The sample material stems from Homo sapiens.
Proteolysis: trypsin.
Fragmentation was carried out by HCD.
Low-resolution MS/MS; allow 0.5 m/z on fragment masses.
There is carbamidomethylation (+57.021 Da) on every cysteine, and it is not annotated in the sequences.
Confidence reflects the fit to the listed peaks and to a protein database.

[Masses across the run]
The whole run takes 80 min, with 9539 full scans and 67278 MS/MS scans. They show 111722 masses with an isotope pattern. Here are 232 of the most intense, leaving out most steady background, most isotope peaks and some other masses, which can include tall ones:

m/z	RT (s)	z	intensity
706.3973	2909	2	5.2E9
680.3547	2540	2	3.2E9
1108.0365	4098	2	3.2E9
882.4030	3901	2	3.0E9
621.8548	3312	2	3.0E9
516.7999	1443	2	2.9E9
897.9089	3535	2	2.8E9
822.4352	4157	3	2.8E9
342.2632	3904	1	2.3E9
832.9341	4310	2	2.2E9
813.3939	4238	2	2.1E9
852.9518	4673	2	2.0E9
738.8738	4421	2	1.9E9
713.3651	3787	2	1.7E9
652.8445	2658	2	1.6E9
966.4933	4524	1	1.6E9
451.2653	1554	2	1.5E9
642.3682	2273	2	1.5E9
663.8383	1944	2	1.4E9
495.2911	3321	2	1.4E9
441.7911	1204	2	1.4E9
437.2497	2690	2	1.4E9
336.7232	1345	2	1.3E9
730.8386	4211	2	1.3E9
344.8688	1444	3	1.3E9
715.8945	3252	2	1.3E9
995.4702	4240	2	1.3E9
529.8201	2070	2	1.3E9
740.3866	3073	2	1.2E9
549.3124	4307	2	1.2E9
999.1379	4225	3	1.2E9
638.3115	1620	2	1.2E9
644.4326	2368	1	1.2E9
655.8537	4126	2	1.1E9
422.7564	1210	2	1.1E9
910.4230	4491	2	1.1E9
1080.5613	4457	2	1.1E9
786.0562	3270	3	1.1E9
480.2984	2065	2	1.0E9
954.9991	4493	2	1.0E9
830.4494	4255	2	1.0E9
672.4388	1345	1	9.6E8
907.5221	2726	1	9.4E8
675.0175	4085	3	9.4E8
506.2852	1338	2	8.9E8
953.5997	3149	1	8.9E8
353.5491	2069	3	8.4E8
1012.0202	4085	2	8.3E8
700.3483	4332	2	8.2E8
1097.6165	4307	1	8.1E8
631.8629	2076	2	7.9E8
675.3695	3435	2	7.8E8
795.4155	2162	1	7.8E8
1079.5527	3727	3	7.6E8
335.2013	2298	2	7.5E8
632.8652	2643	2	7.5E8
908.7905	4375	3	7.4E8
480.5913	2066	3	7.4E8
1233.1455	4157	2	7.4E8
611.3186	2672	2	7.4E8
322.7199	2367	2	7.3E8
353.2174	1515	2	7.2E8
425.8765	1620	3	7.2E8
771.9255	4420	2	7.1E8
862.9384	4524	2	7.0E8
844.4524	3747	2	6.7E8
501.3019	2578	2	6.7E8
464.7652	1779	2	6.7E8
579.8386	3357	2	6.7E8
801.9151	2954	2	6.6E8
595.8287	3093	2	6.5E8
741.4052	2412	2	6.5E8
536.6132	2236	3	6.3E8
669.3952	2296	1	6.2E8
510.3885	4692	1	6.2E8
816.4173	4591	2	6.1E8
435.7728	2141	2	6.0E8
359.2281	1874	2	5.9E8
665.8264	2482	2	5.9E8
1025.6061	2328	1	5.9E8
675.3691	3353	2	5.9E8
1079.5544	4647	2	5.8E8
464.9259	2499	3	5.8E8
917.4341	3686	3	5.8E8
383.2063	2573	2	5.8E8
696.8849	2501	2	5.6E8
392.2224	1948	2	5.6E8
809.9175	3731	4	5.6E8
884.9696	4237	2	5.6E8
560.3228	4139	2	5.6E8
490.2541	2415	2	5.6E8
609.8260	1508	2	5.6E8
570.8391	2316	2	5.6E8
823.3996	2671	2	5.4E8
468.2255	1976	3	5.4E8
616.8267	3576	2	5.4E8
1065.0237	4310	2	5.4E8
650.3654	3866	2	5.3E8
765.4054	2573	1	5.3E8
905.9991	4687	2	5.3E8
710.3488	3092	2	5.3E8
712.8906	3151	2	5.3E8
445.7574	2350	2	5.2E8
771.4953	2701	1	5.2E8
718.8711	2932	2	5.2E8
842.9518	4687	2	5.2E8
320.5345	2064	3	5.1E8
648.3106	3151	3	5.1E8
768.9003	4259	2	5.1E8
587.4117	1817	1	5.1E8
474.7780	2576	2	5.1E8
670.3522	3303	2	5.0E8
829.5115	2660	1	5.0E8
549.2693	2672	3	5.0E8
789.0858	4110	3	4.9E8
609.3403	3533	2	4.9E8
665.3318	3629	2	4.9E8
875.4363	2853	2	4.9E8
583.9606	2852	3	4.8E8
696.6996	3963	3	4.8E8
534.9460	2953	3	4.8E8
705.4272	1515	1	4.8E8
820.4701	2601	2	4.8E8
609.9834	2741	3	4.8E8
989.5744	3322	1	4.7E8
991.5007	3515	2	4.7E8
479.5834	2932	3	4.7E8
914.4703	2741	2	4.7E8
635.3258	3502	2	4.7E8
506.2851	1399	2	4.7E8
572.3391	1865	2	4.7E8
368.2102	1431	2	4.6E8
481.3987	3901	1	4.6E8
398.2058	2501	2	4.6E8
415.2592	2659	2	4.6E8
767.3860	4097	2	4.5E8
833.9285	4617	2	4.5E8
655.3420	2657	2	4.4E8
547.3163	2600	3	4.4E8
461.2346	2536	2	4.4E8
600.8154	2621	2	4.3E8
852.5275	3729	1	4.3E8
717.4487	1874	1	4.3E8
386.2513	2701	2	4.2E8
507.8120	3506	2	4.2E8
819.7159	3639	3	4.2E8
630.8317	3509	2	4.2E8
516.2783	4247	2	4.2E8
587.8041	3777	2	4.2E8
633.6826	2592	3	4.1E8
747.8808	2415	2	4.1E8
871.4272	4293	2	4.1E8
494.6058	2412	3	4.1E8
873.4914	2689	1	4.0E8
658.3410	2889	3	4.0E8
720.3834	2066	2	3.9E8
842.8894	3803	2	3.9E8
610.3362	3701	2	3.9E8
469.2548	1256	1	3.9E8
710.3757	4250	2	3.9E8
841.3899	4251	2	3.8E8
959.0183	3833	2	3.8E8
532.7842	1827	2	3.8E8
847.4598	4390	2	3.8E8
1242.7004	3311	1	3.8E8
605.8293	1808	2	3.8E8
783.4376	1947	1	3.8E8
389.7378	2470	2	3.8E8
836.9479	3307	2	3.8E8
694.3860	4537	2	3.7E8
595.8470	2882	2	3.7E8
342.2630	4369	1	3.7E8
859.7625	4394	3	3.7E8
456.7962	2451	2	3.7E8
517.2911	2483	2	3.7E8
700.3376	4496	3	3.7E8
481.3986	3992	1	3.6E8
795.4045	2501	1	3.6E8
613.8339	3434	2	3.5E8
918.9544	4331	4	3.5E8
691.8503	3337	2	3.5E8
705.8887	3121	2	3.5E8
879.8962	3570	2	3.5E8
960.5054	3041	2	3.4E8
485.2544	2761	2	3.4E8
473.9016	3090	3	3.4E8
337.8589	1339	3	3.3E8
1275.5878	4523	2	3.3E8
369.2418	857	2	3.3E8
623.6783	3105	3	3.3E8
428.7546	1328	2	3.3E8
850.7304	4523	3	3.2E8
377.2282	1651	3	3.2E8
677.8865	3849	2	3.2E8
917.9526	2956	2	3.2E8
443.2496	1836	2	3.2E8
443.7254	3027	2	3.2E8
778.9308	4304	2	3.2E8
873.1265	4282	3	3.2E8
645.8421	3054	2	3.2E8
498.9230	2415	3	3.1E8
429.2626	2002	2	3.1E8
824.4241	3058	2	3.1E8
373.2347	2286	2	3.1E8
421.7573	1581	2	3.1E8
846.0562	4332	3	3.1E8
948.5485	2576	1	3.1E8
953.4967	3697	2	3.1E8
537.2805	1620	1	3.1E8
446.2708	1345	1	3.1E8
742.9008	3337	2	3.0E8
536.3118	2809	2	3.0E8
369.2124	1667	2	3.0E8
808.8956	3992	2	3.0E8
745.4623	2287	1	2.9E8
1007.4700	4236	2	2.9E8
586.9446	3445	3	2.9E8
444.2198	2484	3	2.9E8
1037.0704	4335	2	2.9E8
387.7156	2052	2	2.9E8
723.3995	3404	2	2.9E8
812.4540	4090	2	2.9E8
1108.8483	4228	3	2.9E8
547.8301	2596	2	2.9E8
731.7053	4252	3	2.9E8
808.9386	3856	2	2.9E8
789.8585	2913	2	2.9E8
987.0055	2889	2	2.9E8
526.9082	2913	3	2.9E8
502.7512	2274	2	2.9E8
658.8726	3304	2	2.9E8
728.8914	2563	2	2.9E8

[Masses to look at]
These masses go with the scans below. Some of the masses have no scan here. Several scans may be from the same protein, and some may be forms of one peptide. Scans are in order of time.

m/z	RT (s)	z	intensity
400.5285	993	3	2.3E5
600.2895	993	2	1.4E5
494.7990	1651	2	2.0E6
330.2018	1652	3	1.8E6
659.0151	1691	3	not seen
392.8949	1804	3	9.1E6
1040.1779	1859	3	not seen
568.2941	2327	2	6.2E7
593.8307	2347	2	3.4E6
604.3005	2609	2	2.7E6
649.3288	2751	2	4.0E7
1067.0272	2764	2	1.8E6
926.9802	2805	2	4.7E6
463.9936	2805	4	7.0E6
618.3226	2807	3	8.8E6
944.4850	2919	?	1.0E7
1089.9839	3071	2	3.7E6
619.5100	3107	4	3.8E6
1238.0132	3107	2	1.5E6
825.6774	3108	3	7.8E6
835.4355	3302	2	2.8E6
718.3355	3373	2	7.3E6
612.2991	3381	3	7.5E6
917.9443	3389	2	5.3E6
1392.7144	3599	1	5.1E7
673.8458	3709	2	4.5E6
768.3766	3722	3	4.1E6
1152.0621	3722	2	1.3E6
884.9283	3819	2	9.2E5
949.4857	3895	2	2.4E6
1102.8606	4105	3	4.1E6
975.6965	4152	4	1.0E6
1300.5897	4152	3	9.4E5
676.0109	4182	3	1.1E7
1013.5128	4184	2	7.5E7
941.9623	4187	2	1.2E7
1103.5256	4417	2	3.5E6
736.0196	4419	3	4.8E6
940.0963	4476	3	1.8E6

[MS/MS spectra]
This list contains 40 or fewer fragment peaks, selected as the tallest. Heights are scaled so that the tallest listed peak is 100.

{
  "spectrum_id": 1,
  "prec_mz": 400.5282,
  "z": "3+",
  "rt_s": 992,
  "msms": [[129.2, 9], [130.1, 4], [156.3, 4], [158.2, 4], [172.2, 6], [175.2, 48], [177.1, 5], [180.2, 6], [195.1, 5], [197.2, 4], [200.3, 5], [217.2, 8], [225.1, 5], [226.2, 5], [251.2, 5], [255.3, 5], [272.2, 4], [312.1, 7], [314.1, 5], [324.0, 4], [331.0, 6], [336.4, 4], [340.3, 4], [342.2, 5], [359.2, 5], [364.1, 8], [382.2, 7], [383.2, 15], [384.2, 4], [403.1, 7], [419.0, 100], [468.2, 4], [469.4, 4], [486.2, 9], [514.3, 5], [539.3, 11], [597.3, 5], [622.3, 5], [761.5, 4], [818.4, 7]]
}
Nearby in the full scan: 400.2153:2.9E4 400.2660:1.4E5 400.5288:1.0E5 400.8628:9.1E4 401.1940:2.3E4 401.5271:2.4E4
Best match: MIHGFQSSHR, 99%
Fragment annotation: 175.2 y1; 217.2 a2; 312.1 y2; 364.1 b3-H2O; 468.2 y4-H2O; 486.2 y4; 818.4 y7

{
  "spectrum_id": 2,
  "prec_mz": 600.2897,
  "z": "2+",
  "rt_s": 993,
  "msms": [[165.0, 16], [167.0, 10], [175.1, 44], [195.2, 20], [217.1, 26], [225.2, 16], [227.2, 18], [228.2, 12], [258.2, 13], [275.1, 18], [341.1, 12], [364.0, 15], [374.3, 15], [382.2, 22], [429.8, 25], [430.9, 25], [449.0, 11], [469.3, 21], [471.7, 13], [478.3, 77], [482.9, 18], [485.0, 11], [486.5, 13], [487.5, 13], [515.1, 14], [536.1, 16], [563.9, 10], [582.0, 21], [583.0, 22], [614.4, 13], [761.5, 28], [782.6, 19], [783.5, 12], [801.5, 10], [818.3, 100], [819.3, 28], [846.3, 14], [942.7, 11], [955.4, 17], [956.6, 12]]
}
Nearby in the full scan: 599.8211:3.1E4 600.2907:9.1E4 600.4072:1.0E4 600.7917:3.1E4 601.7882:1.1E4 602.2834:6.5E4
Best match: MIHGFQSSHR, 99%
Fragment annotation: 175.1 y1; 217.1 a2; 382.2 b3; 478.3 y8^2+; 614.4 y5; 761.5 y6; 818.3 y7; 819.3 y7 13C; 955.4 y8; 956.6 y8 13C

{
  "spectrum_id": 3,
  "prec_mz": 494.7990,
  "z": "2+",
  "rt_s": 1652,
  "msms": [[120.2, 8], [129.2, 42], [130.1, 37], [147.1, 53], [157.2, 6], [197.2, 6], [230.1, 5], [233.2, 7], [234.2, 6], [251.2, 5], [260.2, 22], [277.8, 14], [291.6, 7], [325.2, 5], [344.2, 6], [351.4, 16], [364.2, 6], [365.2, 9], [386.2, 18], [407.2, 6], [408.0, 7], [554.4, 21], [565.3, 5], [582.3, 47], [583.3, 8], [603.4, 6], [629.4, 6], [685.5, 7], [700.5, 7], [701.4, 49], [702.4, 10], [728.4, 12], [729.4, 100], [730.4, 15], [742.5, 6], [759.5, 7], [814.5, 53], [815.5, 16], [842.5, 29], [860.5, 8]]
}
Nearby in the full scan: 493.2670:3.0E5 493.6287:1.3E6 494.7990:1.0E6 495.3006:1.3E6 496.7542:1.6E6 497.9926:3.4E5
Best match: TQRPVFLK, 98%
Fragment annotation: 120.2 Imm-F; 129.2 y1-H2O; 147.1 y1; 230.1 b2; 260.2 y2; 365.2 b6^2+; 386.2 b3; 407.2 y3; 554.4 a5; 565.3 b5-NH3; 582.3 b5; 583.3 b5 13C; 603.4 y5; 701.4 a6; 729.4 b6; 730.4 b6 13C; 742.5 y6-NH3; 759.5 y6; 814.5 a7; 842.5 b7

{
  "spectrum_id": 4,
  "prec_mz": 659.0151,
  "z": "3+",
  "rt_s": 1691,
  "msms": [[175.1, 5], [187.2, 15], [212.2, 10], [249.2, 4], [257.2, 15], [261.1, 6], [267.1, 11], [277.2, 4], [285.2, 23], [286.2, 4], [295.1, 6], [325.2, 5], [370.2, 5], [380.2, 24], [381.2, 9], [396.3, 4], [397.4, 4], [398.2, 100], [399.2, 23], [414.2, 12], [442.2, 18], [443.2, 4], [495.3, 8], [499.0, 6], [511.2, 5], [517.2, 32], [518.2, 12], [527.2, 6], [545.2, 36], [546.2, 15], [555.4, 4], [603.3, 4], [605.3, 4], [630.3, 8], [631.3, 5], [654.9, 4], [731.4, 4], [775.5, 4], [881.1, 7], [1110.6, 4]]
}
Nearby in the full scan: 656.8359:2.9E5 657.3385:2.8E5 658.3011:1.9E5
Best match: TLPNLQVVNHQQGPHHR, 90%
Fragment annotation: 175.1 y1; 187.2 a2; 398.2 a4; 499.0 y8^2+; 517.2 y13^3+; 603.3 y5; 605.3 y10^2+; 654.9 y11^2+; 731.4 y6; 775.5 y13^2+; 881.1 y15^2+; 1110.6 y9

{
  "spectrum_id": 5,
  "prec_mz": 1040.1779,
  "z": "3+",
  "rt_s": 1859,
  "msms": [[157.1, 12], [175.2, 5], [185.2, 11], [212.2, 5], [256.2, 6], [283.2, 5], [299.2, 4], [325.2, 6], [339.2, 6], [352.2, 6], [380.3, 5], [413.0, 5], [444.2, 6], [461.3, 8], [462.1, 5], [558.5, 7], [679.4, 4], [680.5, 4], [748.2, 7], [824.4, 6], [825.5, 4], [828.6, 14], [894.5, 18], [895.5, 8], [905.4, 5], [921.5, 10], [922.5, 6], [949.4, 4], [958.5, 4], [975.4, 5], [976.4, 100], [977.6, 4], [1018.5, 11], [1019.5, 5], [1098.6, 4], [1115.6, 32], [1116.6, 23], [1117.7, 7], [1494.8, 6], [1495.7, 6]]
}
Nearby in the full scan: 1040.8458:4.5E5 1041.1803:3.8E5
Best match: AIASASASASGPCVHQQPPGQPPPPQLSSHR isolated at M+1, 85%
Fragment annotation: 157.1 a2 or y1-H2O; 175.2 y1; 185.2 b2; 256.2 b3; 325.2 b4-H2O; 461.3 y8^2+; 558.5 y10^2+; 824.4 y7; 825.5 y7 13C; 921.5 y8; 922.5 y8 13C; 1018.5 y9; 1019.5 y9 13C; 1098.6 y10-NH3; 1115.6 y10; 1116.6 y10 13C; 1494.8 y14; 1495.7 b16

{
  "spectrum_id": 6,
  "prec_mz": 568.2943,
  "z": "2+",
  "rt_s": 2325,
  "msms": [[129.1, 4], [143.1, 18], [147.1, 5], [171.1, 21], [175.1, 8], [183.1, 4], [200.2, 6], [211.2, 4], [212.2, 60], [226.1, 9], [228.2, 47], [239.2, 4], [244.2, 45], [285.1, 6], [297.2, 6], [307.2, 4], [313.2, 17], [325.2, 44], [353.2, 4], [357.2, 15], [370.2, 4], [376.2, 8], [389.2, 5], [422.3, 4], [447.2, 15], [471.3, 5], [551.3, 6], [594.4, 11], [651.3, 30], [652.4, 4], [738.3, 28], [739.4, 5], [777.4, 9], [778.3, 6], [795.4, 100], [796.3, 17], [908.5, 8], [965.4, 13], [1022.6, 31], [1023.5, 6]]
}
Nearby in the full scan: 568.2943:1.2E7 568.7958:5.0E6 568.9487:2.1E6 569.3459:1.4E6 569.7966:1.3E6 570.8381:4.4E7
Best match: LGGLGSGFASNR, 99%
Fragment annotation: 143.1 a2; 171.1 b2; 175.1 y1; 200.2 a3; 228.2 b3; 313.2 a4; 370.2 a5; 376.2 y3; 389.2 y8-H2O^2+; 447.2 y4; 594.4 y5; 651.3 y6; 652.4 y6 13C; 738.3 y7; 739.4 y7 13C; 777.4 y8-H2O; 795.4 y8; 796.3 y8 13C; 908.5 y9; 965.4 y10; 1022.6 y11; 1023.5 y11 13C

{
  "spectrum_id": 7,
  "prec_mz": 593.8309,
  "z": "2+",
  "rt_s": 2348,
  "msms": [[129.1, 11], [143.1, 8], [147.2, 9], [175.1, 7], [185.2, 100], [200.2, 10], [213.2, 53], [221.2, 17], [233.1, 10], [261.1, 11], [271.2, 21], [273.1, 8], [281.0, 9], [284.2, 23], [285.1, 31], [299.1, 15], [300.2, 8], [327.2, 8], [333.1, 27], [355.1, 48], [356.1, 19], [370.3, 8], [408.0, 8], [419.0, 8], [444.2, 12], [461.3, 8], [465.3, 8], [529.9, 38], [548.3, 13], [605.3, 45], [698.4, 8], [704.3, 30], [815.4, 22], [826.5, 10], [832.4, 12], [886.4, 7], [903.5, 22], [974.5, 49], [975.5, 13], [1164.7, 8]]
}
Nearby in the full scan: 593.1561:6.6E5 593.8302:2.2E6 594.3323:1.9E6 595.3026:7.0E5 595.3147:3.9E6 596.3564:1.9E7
Best match: LVAAQVGSQWK, 99%
Fragment annotation: 129.1 y1-H2O; 147.2 y1; 185.2 a2; 213.2 b2; 284.2 b3; 327.2 a4; 333.1 y2; 355.1 b4; 408.0 y7-H2O^2+; 444.2 y3-NH3; 461.3 y3; 465.3 b5-H2O; 548.3 y4; 605.3 y5; 698.4 a8; 704.3 y6; 815.4 y7-NH3; 826.5 a9; 832.4 y7; 886.4 y8-NH3; 903.5 y8; 974.5 y9; 975.5 y9 13C

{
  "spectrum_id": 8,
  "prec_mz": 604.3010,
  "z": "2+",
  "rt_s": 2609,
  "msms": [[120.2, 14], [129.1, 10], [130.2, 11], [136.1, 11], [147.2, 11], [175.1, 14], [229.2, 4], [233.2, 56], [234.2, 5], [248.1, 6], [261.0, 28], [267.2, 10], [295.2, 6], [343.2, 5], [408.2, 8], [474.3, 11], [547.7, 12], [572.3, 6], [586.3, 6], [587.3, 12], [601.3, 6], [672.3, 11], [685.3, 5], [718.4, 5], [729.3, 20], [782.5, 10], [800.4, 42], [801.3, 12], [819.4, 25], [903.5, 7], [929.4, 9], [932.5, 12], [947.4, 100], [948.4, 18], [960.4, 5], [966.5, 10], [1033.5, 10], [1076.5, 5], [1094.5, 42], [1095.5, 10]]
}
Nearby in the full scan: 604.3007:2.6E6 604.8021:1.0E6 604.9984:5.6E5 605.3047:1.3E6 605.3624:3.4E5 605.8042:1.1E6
Best match: IFFAGTETATK, carrying a sodium ion in place of a proton (+21.982 Da) at an undetermined site, 90%
Fragment annotation: 120.2 Imm-F; 129.1 y1-H2O; 130.2 y1-NH3; 147.2 y1; 233.2 a2; 248.1 y2; 261.0 b2; 408.2 b3; 474.3 y9^2+; 547.7 y10^2+; 672.3 y6; 729.3 y7; 800.4 y8; 801.3 y8 13C; 929.4 y9-H2O; 947.4 y9; 948.4 y9 13C; 960.4 b9; 1033.5 a10; 1076.5 y10-H2O; 1094.5 y10; 1095.5 y10 13C

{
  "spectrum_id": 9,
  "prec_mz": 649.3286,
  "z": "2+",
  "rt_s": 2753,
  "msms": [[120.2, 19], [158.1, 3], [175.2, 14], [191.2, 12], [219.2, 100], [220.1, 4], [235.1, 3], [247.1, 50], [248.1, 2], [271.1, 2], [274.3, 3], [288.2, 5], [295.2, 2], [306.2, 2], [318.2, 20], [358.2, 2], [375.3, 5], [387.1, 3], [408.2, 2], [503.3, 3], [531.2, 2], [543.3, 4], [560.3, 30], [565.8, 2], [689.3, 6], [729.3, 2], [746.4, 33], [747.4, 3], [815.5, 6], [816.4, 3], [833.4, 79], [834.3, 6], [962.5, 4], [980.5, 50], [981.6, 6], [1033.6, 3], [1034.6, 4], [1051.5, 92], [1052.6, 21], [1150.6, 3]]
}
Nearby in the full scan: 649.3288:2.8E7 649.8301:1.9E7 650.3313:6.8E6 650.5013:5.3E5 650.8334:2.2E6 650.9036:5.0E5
Best match: FVAFSGEGQSLR, 99%
Fragment annotation: 158.1 y1-NH3; 175.2 y1; 219.2 a2; 247.1 b2; 288.2 y2; 318.2 b3; 358.2 y3-NH3; 375.3 y3; 408.2 y8-H2O^2+; 503.3 y4; 543.3 y5-NH3; 560.3 y5; 689.3 y6; 729.3 y7-NH3; 746.4 y7; 747.4 y7 13C; 815.5 y8-H2O; 833.4 y8; 834.3 y8 13C; 962.5 y9-H2O; 980.5 y9; 981.6 y9 13C; 1033.6 y10-H2O; 1034.6 y10-NH3; 1051.5 y10; 1052.6 y10 13C; 1150.6 y11

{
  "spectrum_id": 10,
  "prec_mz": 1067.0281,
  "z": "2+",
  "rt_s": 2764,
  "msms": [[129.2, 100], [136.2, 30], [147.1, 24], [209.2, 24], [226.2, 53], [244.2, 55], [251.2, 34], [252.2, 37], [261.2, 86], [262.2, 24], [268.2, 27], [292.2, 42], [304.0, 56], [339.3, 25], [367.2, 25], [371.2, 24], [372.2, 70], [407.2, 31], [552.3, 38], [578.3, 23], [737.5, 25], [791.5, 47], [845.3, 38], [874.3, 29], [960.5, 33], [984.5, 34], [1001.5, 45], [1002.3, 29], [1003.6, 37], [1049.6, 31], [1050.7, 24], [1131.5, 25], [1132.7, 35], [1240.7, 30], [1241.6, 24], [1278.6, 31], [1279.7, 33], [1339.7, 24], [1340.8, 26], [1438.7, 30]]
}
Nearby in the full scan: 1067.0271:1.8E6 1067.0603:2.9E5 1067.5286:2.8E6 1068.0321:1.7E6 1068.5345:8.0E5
Best match: MGDFGSIHRPGIVVDYQNK, 90%
Fragment annotation: 129.2 y1-H2O; 136.2 Imm-Y; 147.1 y1; 261.2 y2; 304.0 b3; 371.2 y3-H2O; 552.3 y4; 578.3 b11^2+ or b6-NH3; 791.5 b15^2+; 845.3 b8; 1001.5 b9; 1002.3 b9 13C; 1132.7 y10; 1240.7 a12; 1339.7 a13; 1438.7 a14

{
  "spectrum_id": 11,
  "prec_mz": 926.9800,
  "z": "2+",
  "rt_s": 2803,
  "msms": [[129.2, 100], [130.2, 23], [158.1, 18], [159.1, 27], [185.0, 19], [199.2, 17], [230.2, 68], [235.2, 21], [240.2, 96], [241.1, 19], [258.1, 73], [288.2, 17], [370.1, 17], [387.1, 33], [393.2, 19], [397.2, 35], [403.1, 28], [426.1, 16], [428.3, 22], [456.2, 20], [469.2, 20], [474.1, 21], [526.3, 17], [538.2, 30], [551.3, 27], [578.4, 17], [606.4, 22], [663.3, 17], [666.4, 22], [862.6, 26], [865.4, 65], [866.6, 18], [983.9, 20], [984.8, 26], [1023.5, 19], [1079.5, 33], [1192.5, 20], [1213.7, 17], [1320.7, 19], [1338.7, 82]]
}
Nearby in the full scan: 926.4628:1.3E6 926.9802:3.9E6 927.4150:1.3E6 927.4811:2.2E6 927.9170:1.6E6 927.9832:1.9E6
Best match: WAEKPAFGTPLEEHLK, 90%
Fragment annotation: 129.2 y1-H2O; 230.2 a2; 240.2 b2-H2O; 258.1 b2; 370.1 b3-NH3; 387.1 b3; 397.2 y3; 526.3 y4; 666.4 b6-NH3; 865.4 y7; 1023.5 y9; 1320.7 y12-H2O; 1338.7 y12

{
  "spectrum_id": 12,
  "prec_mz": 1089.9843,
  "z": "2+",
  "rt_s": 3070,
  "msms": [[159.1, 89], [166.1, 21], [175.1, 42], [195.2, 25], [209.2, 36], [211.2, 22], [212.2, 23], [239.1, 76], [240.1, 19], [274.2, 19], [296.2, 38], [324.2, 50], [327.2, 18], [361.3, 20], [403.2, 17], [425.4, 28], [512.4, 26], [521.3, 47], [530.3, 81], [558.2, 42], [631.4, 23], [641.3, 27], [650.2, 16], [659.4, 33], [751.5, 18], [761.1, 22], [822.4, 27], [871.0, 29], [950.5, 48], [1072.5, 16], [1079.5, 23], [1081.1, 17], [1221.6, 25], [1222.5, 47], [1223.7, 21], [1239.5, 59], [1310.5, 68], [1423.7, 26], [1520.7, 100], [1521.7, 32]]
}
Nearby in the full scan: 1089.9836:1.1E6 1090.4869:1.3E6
Best match: FSWHTPLACEQATECSVR, 99%
Fragment annotation: 159.1 Imm-W; 175.1 y1; 274.2 y2; 361.3 y3; 403.2 b3-H2O; 521.3 y4; 530.3 a4; 558.2 b4; 631.4 a5; 641.3 b5-H2O; 650.2 y5; 659.4 b5; 751.5 y6; 761.1 y13^2+; 822.4 y7; 871.0 y15-H2O^2+; 950.5 y8; 1072.5 a9; 1079.5 y9; 1081.1 p-H2O^2+; 1222.5 y10-NH3; 1223.7 y10-NH3 13C; 1239.5 y10; 1310.5 y11; 1423.7 y12; 1520.7 y13; 1521.7 y13 13C

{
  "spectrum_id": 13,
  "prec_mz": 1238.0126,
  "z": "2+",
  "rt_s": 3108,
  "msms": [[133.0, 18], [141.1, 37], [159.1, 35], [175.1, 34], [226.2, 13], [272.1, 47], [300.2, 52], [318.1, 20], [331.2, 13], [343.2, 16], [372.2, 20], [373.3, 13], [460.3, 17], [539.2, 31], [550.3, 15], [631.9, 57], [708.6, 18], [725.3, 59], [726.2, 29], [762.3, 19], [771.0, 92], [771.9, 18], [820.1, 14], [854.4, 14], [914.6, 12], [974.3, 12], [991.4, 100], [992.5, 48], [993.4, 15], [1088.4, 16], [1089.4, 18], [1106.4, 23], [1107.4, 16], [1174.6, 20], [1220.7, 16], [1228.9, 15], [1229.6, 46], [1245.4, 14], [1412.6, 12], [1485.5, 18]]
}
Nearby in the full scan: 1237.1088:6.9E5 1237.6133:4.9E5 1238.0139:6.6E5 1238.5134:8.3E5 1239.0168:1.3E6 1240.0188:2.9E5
Best match: LWCSTTADYDRDHEWGFCR, 99%
Fragment annotation: 159.1 Imm-W; 175.1 y1; 272.1 a2; 300.2 b2; 318.1 y2-NH3; 460.3 b3; 539.2 y4; 631.9 y9^2+; 725.3 y5; 726.2 y5 13C; 771.0 y11^2+; 854.4 y6; 914.6 y14^2+; 974.3 y7-NH3; 991.4 y7; 992.5 y7 13C; 1088.4 y8-H2O or y17^2+; 1089.4 y8-NH3; 1106.4 y8; 1107.4 y8 13C; 1228.9 p-H2O^2+; 1245.4 y9-NH3

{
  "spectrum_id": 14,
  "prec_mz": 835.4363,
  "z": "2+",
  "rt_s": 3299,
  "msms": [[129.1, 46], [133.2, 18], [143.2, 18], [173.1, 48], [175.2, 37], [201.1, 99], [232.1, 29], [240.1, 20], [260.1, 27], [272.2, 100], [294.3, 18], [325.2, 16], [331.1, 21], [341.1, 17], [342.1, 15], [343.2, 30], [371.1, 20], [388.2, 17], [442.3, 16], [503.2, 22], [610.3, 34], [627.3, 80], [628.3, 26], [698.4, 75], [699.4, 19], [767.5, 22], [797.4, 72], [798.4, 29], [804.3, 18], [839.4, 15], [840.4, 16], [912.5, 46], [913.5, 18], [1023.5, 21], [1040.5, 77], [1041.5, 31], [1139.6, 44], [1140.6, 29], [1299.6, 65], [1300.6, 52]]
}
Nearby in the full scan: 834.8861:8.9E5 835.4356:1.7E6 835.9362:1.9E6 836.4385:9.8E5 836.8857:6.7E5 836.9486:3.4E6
Best match: SLAVCVQDVAPNLQR, 99%
Fragment annotation: 173.1 a2; 175.2 y1; 201.1 b2; 272.2 b3; 343.2 a4; 371.1 b4; 503.2 a5; 610.3 y5-NH3; 627.3 y5; 628.3 y5 13C; 698.4 y6; 699.4 y6 13C; 797.4 y7; 798.4 y7 13C; 912.5 y8; 913.5 y8 13C; 1023.5 y9-NH3; 1040.5 y9; 1041.5 y9 13C; 1139.6 y10; 1299.6 y11; 1300.6 y11 13C

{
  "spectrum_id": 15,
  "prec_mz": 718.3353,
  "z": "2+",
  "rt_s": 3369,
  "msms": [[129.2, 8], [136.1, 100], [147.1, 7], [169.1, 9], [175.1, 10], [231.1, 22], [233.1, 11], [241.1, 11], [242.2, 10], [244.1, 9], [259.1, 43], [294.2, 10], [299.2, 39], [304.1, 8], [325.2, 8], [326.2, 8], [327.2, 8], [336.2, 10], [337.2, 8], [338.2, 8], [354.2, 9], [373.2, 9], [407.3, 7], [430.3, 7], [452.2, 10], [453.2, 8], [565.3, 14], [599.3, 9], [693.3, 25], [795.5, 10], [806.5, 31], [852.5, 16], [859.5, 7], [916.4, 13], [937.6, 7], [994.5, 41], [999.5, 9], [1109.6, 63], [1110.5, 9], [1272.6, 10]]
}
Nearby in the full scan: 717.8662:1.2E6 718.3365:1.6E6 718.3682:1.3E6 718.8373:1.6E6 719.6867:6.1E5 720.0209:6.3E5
Best match: YYDGMIQLNYR, 99%
Fragment annotation: 175.1 y1; 299.2 a2; 338.2 y2; 452.2 y3; 565.3 y4; 693.3 y5; 806.5 y6; 937.6 y7; 994.5 y8; 1109.6 y9; 1110.5 y9 13C; 1272.6 y10

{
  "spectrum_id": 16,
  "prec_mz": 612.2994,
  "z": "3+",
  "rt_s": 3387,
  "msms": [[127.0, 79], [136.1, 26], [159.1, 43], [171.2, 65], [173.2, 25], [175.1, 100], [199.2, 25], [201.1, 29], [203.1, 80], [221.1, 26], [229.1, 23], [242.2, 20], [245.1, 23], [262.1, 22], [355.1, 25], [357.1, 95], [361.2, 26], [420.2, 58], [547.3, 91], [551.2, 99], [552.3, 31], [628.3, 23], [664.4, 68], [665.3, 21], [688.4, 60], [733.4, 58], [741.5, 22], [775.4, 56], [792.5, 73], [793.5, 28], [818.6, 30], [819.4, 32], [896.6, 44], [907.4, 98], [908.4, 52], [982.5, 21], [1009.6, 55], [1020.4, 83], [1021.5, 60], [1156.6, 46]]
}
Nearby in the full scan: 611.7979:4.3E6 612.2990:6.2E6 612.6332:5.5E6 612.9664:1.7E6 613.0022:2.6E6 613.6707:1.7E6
Best match: VVNNDHFLYWGEVSR, 99%
Fragment annotation: 136.1 Imm-Y; 159.1 Imm-W; 171.2 a2; 175.1 y1; 199.2 b2; 245.1 y2-NH3; 262.1 y2; 361.2 y3; 547.3 y5; 733.4 y6; 819.4 y13^2+; 896.6 y7; 1009.6 y8; 1156.6 y9

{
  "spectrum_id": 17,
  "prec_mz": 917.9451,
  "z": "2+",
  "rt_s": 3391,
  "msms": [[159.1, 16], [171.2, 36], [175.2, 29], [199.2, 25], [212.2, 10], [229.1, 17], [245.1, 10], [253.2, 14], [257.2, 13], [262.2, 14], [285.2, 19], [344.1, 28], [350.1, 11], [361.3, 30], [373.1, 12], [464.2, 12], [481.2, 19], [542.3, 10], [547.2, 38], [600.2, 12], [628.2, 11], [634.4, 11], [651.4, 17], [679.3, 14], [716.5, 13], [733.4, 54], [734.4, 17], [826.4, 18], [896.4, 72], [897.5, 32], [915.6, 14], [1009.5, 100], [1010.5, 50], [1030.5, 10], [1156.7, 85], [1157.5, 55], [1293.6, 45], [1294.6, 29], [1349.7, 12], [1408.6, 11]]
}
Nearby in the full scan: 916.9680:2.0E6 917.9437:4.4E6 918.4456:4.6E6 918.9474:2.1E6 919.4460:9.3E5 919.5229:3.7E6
The same neutral mass as scan 16, at another charge and at about the same time. The peaks in common include that scan's y1, y2, y3, y5, y6, y7, y8 and y9.
Best match: VVNNDHFLYWGEVSR, 99%
Fragment annotation: 159.1 Imm-W; 171.2 a2; 175.2 y1; 199.2 b2; 245.1 y2-NH3; 262.2 y2; 285.2 a3; 344.1 y3-NH3; 361.3 y3; 542.3 b5; 547.2 y5; 651.4 a6; 679.3 b6; 733.4 y6; 734.4 y6 13C; 826.4 b7; 896.4 y7; 897.5 y7 13C; 1009.5 y8; 1010.5 y8 13C; 1156.7 y9; 1157.5 y9 13C; 1293.6 y10; 1294.6 y10 13C; 1408.6 y11

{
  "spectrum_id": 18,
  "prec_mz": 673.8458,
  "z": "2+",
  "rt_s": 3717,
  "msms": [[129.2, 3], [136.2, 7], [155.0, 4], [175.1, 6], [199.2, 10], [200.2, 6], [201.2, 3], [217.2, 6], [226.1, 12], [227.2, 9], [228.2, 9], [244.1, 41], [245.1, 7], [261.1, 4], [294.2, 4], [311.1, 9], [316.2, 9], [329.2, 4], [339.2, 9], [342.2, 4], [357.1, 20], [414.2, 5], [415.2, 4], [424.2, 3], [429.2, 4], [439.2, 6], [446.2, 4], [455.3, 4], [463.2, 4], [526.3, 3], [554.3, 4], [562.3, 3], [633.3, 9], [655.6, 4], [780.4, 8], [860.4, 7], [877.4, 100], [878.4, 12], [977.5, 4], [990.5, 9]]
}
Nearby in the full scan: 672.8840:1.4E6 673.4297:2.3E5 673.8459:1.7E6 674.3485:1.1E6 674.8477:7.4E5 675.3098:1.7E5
Best match: ENLLPFAVQCR, 99%
Fragment annotation: 175.1 y1; 226.1 b2-H2O; 244.1 b2; 329.2 a3; 339.2 b3-H2O; 357.1 b3; 439.2 y7^2+; 446.2 y3-NH3; 463.2 y3; 562.3 y4; 633.3 y5; 780.4 y6; 860.4 y7-NH3; 877.4 y7; 878.4 y7 13C; 990.5 y8

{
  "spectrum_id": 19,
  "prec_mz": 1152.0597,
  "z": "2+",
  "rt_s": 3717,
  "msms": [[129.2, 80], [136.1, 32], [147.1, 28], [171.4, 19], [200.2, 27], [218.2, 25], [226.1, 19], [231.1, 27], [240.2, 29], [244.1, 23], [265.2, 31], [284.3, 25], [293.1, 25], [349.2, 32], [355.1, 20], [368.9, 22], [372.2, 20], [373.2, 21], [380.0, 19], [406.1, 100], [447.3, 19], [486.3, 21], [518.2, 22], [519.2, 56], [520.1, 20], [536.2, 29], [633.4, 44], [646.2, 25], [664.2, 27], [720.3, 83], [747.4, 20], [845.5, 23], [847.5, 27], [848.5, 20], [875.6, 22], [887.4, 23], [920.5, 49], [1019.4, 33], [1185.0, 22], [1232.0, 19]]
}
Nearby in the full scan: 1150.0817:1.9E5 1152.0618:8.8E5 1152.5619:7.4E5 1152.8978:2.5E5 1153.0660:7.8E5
Best match: YEKDQGSFTEVVSISNLGMAK, 99%
Fragment annotation: 129.2 y1-H2O; 147.1 y1; 200.2 y2-H2O; 218.2 y2; 265.2 a2; 293.1 b2; 349.2 y3; 406.1 y4; 518.2 b4-H2O; 519.2 y5; 520.1 y5 13C; 536.2 b4; 633.4 y6; 646.2 b5-H2O; 664.2 b5; 720.3 y7; 875.6 y17-H2O^2+; 920.5 y9; 1019.4 y10

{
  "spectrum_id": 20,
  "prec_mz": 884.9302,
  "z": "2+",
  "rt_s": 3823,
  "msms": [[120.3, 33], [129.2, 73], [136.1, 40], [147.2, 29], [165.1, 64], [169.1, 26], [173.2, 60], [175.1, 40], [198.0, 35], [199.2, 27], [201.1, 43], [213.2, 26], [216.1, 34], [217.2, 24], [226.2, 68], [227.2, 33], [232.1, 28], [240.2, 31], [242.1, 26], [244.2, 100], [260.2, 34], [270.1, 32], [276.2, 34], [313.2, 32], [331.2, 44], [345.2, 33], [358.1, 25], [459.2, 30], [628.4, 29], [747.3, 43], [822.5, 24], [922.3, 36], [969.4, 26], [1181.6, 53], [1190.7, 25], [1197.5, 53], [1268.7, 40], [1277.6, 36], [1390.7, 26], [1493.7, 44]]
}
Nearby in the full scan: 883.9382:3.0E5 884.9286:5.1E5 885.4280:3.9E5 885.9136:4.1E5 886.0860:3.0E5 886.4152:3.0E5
Best match: FQPQSPDFLDITNPK, carrying a sodium ion in place of a proton (+21.982 Da) at an undetermined site, 90%
Fragment annotation: 129.2 y1-H2O; 147.2 y1; 226.2 y2-H2O; 244.2 y2; 276.2 b2; 345.2 a3; 358.1 y3; 459.2 y4; 747.3 y13^2+; 822.5 y7; 969.4 y8; 1181.6 y10; 1197.5 b10; 1268.7 y11; 1493.7 y13

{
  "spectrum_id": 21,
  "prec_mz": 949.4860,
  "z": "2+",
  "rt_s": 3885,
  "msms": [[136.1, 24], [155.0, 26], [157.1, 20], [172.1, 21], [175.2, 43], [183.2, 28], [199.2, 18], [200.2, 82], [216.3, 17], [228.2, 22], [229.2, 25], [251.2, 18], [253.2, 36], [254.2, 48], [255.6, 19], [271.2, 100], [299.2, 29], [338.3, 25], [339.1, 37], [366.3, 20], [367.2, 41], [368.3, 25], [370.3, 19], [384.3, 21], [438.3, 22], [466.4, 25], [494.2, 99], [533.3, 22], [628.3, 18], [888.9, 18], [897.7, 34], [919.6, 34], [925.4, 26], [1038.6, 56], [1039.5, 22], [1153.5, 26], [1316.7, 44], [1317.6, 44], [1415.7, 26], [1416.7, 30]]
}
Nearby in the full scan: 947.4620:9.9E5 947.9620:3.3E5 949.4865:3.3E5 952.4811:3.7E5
Best match: QAAIVVYDITNTDTFAR, 99%
Fragment annotation: 136.1 Imm-Y; 157.1 y1-H2O; 172.1 a2; 175.2 y1; 183.2 b2-NH3; 200.2 b2; 228.2 y2-H2O; 229.2 y2-NH3; 253.2 b3-H2O; 254.2 b3-NH3; 271.2 b3; 366.3 b4-H2O; 367.2 b4-NH3; 384.3 b4; 466.4 b5-NH3; 494.2 y4; 925.4 y8; 1038.6 y9; 1039.5 y9 13C; 1153.5 y10; 1316.7 y11; 1317.6 y11 13C; 1415.7 y12

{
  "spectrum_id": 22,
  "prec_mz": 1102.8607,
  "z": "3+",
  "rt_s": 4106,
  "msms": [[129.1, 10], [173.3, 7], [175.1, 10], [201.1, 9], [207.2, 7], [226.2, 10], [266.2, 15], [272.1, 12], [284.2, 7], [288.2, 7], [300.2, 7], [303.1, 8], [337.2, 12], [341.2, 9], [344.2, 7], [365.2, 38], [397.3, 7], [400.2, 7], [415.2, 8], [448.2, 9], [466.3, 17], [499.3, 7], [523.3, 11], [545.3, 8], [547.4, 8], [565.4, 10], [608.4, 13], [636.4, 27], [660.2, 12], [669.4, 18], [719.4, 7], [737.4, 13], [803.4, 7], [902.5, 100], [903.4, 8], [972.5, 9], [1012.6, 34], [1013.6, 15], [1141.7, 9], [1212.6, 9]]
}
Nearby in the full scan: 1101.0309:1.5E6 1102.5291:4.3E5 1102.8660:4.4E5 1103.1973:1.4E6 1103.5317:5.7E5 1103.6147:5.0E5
Best match: KSVSSSPWLPQDGFDPSDYAEPMDAVVKPR isolated at M+1, 90%
Fragment annotation: 175.1 y1; 272.1 y2; 300.2 y5^2+; 337.2 b7^2+; 400.2 y3; 499.3 y4; 669.4 y6; 972.5 b9; 1012.6 y9; 1013.6 y9 13C; 1141.7 y10; 1212.6 y11

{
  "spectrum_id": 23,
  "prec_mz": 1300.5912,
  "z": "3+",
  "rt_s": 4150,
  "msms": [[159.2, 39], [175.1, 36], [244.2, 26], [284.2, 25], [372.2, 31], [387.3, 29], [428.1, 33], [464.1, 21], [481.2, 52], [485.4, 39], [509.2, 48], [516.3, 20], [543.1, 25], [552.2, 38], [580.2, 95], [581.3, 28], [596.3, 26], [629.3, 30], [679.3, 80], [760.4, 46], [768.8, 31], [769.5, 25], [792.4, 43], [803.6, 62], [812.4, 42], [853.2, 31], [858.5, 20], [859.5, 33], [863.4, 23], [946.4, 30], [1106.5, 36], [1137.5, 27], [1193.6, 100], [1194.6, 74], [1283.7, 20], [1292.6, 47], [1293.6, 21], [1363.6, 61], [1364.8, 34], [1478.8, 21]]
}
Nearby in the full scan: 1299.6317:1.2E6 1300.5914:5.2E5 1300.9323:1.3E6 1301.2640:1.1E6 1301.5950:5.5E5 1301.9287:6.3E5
Best match: DGAQHAVLANCHFDSVANSPGASDDAVSCSVMLEVLR, 99%
Fragment annotation: 175.1 y1; 244.2 b3; 372.2 b4; 387.3 y3; 481.2 a5; 509.2 b5; 516.3 y4; 552.2 a6; 580.2 b6; 581.3 b6 13C; 629.3 y5; 679.3 b7; 760.4 y6; 768.8 b14^2+; 792.4 b8; 812.4 b15^2+; 859.5 y7; 863.4 b9; 946.4 y8; 1106.5 y9; 1137.5 b11; 1193.6 y10; 1194.6 y10 13C; 1292.6 y11; 1293.6 y11 13C; 1363.6 y12; 1478.8 y13

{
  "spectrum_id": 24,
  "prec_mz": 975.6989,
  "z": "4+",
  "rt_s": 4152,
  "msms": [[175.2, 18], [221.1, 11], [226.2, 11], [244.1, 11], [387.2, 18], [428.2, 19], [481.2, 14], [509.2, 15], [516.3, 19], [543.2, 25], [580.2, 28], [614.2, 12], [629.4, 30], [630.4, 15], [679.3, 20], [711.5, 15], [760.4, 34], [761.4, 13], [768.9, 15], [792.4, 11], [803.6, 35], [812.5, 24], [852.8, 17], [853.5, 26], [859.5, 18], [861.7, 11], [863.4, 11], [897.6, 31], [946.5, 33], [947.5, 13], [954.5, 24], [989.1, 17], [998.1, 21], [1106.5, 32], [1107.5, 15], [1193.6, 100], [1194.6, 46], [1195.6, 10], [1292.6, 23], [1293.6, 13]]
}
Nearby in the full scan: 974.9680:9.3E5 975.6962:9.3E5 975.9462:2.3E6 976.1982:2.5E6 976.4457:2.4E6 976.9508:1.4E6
The same neutral mass as scan 23, at another charge and at about the same time. Recurring here: that scan's y4, y5, y6, y7, y8, y9, y10 and y11.
Best match: DGAQHAVLANCHFDSVANSPGASDDAVSCSVMLEVLR, 99%
Fragment annotation: 175.2 y1; 244.1 b3; 387.2 y3; 481.2 a5; 509.2 b5; 516.3 y4; 580.2 b6; 629.4 y5; 630.4 y5 13C; 679.3 b7; 711.5 b13^2+; 760.4 y6; 761.4 y6 13C; 768.9 b14^2+; 792.4 b8; 812.5 b15^2+; 859.5 y7; 861.7 b16^2+; 863.4 b9; 897.6 b17^2+; 946.5 y8; 947.5 y8 13C; 954.5 b18^2+; 989.1 b19-H2O^2+; 998.1 b19^2+; 1106.5 y9; 1107.5 y9 13C; 1193.6 y10; 1194.6 y10 13C; 1292.6 y11; 1293.6 y11 13C

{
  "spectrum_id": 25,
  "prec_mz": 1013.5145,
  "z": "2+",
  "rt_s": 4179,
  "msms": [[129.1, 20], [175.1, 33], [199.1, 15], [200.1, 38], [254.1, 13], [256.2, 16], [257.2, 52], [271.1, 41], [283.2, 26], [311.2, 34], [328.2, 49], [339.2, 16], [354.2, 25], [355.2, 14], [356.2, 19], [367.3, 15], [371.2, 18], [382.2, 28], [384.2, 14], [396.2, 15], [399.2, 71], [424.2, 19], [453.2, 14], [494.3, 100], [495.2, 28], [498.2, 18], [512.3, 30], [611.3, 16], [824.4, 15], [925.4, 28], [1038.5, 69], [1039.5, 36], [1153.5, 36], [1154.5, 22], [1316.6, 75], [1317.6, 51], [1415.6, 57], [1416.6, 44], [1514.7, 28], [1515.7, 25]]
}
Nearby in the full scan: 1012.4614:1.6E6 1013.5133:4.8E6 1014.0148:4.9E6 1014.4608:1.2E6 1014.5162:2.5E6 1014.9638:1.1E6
Against scan 21, this peptide measures about 128.06 Da heavier. Shared peaks include that scan's y1, y4, y8, y9, y10, y11 and y12. Shifted by that mass: that scan's b2 to 328.2 (b4 here), b3 to 399.2 (b5 here), b4 to 512.3 (b6 here).
Best match: GAQAAIVVYDITNTDTFAR, 99%
Fragment annotation: 129.1 b2; 175.1 y1; 257.2 b3; 311.2 b4-NH3; 328.2 b4; 371.2 a5; 382.2 b5-NH3; 399.2 b5; 494.3 y4; 512.3 b6; 611.3 b7; 824.4 y7; 925.4 y8; 1038.5 y9; 1039.5 y9 13C; 1153.5 y10; 1154.5 y10 13C; 1316.6 y11; 1317.6 y11 13C; 1415.6 y12; 1416.6 y12 13C; 1514.7 y13; 1515.7 y13 13C

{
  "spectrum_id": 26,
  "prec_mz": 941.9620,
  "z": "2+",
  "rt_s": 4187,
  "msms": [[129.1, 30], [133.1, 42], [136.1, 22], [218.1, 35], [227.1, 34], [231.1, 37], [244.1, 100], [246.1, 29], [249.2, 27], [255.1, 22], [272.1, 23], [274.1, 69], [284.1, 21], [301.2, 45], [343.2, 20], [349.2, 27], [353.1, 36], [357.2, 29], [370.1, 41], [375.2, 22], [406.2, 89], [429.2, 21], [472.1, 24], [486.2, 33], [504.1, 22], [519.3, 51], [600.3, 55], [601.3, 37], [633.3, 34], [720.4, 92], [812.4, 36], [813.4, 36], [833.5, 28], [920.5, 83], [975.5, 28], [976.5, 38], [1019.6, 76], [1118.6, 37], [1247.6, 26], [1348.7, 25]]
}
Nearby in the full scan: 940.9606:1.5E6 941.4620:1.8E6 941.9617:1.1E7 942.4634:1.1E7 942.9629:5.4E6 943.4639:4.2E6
Against scan 19, this peptide measures about 420.20 Da lighter. The peaks in common include that scan's y2, y3, y4, y5, y6, y7, y9 and y10. Shifted by that mass: that scan's b5 to 244.1 (b2 here).
Best match: DQGSFTEVVSISNLGMAK, 99%
Fragment annotation: 129.1 y1-H2O; 218.1 y2; 227.1 b2-NH3; 244.1 b2; 284.1 b3-NH3; 301.2 b3; 349.2 y3; 370.1 b4-H2O; 406.2 y4; 519.3 y5; 633.3 y6; 720.4 y7; 833.5 y8; 920.5 y9; 1019.6 y10; 1118.6 y11; 1247.6 y12; 1348.7 y13

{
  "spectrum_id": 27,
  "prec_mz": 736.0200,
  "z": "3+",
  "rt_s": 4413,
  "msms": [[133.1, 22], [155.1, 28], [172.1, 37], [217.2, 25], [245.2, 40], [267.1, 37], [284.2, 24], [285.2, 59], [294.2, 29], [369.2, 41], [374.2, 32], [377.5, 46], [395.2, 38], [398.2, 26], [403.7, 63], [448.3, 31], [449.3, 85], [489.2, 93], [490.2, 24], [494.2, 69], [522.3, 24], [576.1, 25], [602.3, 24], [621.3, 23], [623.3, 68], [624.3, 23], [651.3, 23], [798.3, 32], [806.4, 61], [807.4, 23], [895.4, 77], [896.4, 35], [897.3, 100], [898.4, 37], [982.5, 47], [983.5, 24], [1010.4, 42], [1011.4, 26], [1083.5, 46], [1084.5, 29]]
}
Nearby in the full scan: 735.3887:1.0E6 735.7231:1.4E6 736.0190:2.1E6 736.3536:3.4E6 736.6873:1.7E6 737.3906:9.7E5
Best match: HEQVENCLLTSPFEDIFK, 99%
Fragment annotation: 267.1 b2; 294.2 y2; 369.2 b6^2+; 395.2 b3; 448.3 y7^2+; 449.3 b7^2+; 494.2 b4; 522.3 y4; 623.3 b5; 624.3 b5 13C; 651.3 y5; 798.3 y6; 895.4 y7; 896.4 y7 13C; 897.3 b7; 898.4 b7 13C; 982.5 y8; 983.5 y8 13C; 1010.4 b8; 1011.4 b8 13C; 1083.5 y9; 1084.5 y9 13C

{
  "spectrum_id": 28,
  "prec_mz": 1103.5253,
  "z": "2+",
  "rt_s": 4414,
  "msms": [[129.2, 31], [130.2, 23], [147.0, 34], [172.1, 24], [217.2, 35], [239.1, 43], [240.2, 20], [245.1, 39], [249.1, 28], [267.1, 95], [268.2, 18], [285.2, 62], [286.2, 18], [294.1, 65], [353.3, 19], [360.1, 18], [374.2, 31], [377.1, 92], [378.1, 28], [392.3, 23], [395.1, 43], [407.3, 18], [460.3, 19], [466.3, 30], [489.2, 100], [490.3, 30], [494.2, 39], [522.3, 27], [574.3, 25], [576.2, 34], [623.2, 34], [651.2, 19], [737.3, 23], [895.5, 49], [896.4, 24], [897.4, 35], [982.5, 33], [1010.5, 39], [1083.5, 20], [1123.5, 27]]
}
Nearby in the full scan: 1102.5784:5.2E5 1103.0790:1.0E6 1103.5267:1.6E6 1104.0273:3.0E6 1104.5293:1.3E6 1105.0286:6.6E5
The same neutral mass as scan 27, at another charge and at about the same time. Recurring here: scan 27's b7, b8, y2, y4, y5, y7, y8 and y9.
Best match: HEQVENCLLTSPFEDIFK, 99%
Fragment annotation: 129.2 y1-H2O; 147.0 y1; 239.1 a2; 249.1 b2-H2O; 267.1 b2; 294.1 y2; 377.1 b3-H2O; 395.1 b3; 407.3 y3; 466.3 a4; 494.2 b4; 522.3 y4; 623.2 b5; 651.2 y5; 737.3 b6; 895.5 y7; 896.4 y7 13C; 897.4 b7; 982.5 y8; 1010.5 b8; 1083.5 y9; 1123.5 b9

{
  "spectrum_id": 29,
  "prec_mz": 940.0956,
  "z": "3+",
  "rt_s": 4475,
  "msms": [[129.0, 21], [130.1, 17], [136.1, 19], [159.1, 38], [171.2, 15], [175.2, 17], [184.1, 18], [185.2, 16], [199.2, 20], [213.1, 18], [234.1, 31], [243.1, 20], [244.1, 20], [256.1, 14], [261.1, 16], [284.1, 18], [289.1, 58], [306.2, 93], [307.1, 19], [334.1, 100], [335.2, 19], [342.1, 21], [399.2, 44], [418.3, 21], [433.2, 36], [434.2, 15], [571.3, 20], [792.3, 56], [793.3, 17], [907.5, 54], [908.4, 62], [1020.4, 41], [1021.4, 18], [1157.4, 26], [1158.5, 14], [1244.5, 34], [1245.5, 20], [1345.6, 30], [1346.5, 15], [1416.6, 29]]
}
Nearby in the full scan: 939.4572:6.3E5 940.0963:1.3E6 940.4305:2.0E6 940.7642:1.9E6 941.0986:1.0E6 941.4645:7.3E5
Best match: WFVVLEETPWDATSHIDNMENER, 99%
Fragment annotation: 159.1 Imm-W; 175.2 y1; 306.2 a2; 334.1 b2; 418.3 y3; 433.2 b3; 792.3 y6; 793.3 y6 13C; 907.5 y7; 1020.4 y8; 1021.4 y8 13C; 1157.4 y9; 1158.5 y9 13C; 1244.5 y10; 1245.5 y10 13C; 1345.6 y11; 1346.5 y11 13C; 1416.6 y12

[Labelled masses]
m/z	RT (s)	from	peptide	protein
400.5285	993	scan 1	MIHGFQSSHR	TIPRL
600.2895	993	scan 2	MIHGFQSSHR	TIPRL
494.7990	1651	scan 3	TQRPVFLK	IGF2R
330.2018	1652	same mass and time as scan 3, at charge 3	TQRPVFLK	IGF2R
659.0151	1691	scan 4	TLPNLQVVNHQQGPHHR	TNFRSF21
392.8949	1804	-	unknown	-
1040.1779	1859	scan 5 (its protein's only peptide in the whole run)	AIASASASASGPCVHQQPPGQPPPPQLSSHR isolated at M+1	SLC35A2 (rests on one peptide)
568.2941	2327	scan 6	LGGLGSGFASNR	CAD
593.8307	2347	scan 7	LVAAQVGSQWK	TNFRSF21
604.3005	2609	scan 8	IFFAGTETATK with a sodium ion in place of a proton (+21.982 Da) (unlocalised)	MAOA
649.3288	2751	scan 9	FVAFSGEGQSLR	UFD1
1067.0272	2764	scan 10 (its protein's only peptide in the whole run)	MGDFGSIHRPGIVVDYQNK	ZNF326 (rests on one peptide)
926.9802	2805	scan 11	WAEKPAFGTPLEEHLK	ARHGAP17
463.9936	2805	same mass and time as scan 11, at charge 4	WAEKPAFGTPLEEHLK	ARHGAP17
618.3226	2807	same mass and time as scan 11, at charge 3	WAEKPAFGTPLEEHLK	ARHGAP17
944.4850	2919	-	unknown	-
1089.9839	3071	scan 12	FSWHTPLACEQATECSVR	IGF2R
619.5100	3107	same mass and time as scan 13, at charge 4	LWCSTTADYDRDHEWGFCR	IGF2R
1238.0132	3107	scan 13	LWCSTTADYDRDHEWGFCR	IGF2R
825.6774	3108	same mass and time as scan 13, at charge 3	LWCSTTADYDRDHEWGFCR	IGF2R
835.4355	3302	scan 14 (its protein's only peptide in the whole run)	SLAVCVQDVAPNLQR	NPB (rests on one peptide)
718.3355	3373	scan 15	YYDGMIQLNYR	IGF2R
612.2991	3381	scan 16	VVNNDHFLYWGEVSR	ARHGAP35
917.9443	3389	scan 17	VVNNDHFLYWGEVSR	ARHGAP35
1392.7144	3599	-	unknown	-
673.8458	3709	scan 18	ENLLPFAVQCR	UBE4A
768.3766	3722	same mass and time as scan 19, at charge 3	YEKDQGSFTEVVSISNLGMAK	IGF2R
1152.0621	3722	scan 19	YEKDQGSFTEVVSISNLGMAK	IGF2R
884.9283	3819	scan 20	FQPQSPDFLDITNPK plus a sodium ion in place of a proton (+21.982 Da), site not determined	UFD1
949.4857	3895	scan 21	QAAIVVYDITNTDTFAR	RAB5C
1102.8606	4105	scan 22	KSVSSSPWLPQDGFDPSDYAEPMDAVVKPR isolated at M+1	ARHGAP35
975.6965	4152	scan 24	DGAQHAVLANCHFDSVANSPGASDDAVSCSVMLEVLR	ERMP1
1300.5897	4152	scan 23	DGAQHAVLANCHFDSVANSPGASDDAVSCSVMLEVLR	ERMP1
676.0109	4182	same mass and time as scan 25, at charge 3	GAQAAIVVYDITNTDTFAR	RAB5C
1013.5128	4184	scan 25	GAQAAIVVYDITNTDTFAR	RAB5C
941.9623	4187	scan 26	DQGSFTEVVSISNLGMAK	IGF2R
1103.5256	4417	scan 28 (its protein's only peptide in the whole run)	HEQVENCLLTSPFEDIFK	POLA2 (rests on one peptide)
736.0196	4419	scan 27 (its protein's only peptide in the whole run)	HEQVENCLLTSPFEDIFK	POLA2 (rests on one peptide)
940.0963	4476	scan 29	WFVVLEETPWDATSHIDNMENER	ARHGAP35

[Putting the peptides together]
- Scans 3, 12, 13, 15, 19 and 26: 6 peptides of Cation-independent mannose-6-phosphate receptor (IGF2R, P11717). These scans cover residues 700-710, 834-854, 1337-1344, 1638-1655 and 1925-1943 of its 2491 residues.
- Scans 4 and 7: 2 peptides of Tumor necrosis factor receptor superfamily member 21 (TNFRSF21, O75509). These scans cover residues 291-307 and 421-431 of its 655 residues.
- Scans 9 and 20: 2 peptides of Ubiquitin recognition factor in ER-associated degradation protein 1 (UFD1, Q92890). These scans cover residues 125-139 and 290-301 of its 307 residues.
- Scans 16, 17, 22 and 29: 3 peptides of Rho GTPase-activating protein 35 (ARHGAP35, Q9NRY4). These scans cover residues 67-81, 379-401 and 1069-1098 of its 1499 residues.
- Scans 21 and 25: 2 peptides of Ras-related protein Rab-5C (RAB5C, P51148). These scans cover residues 93-111 of its 216 residues.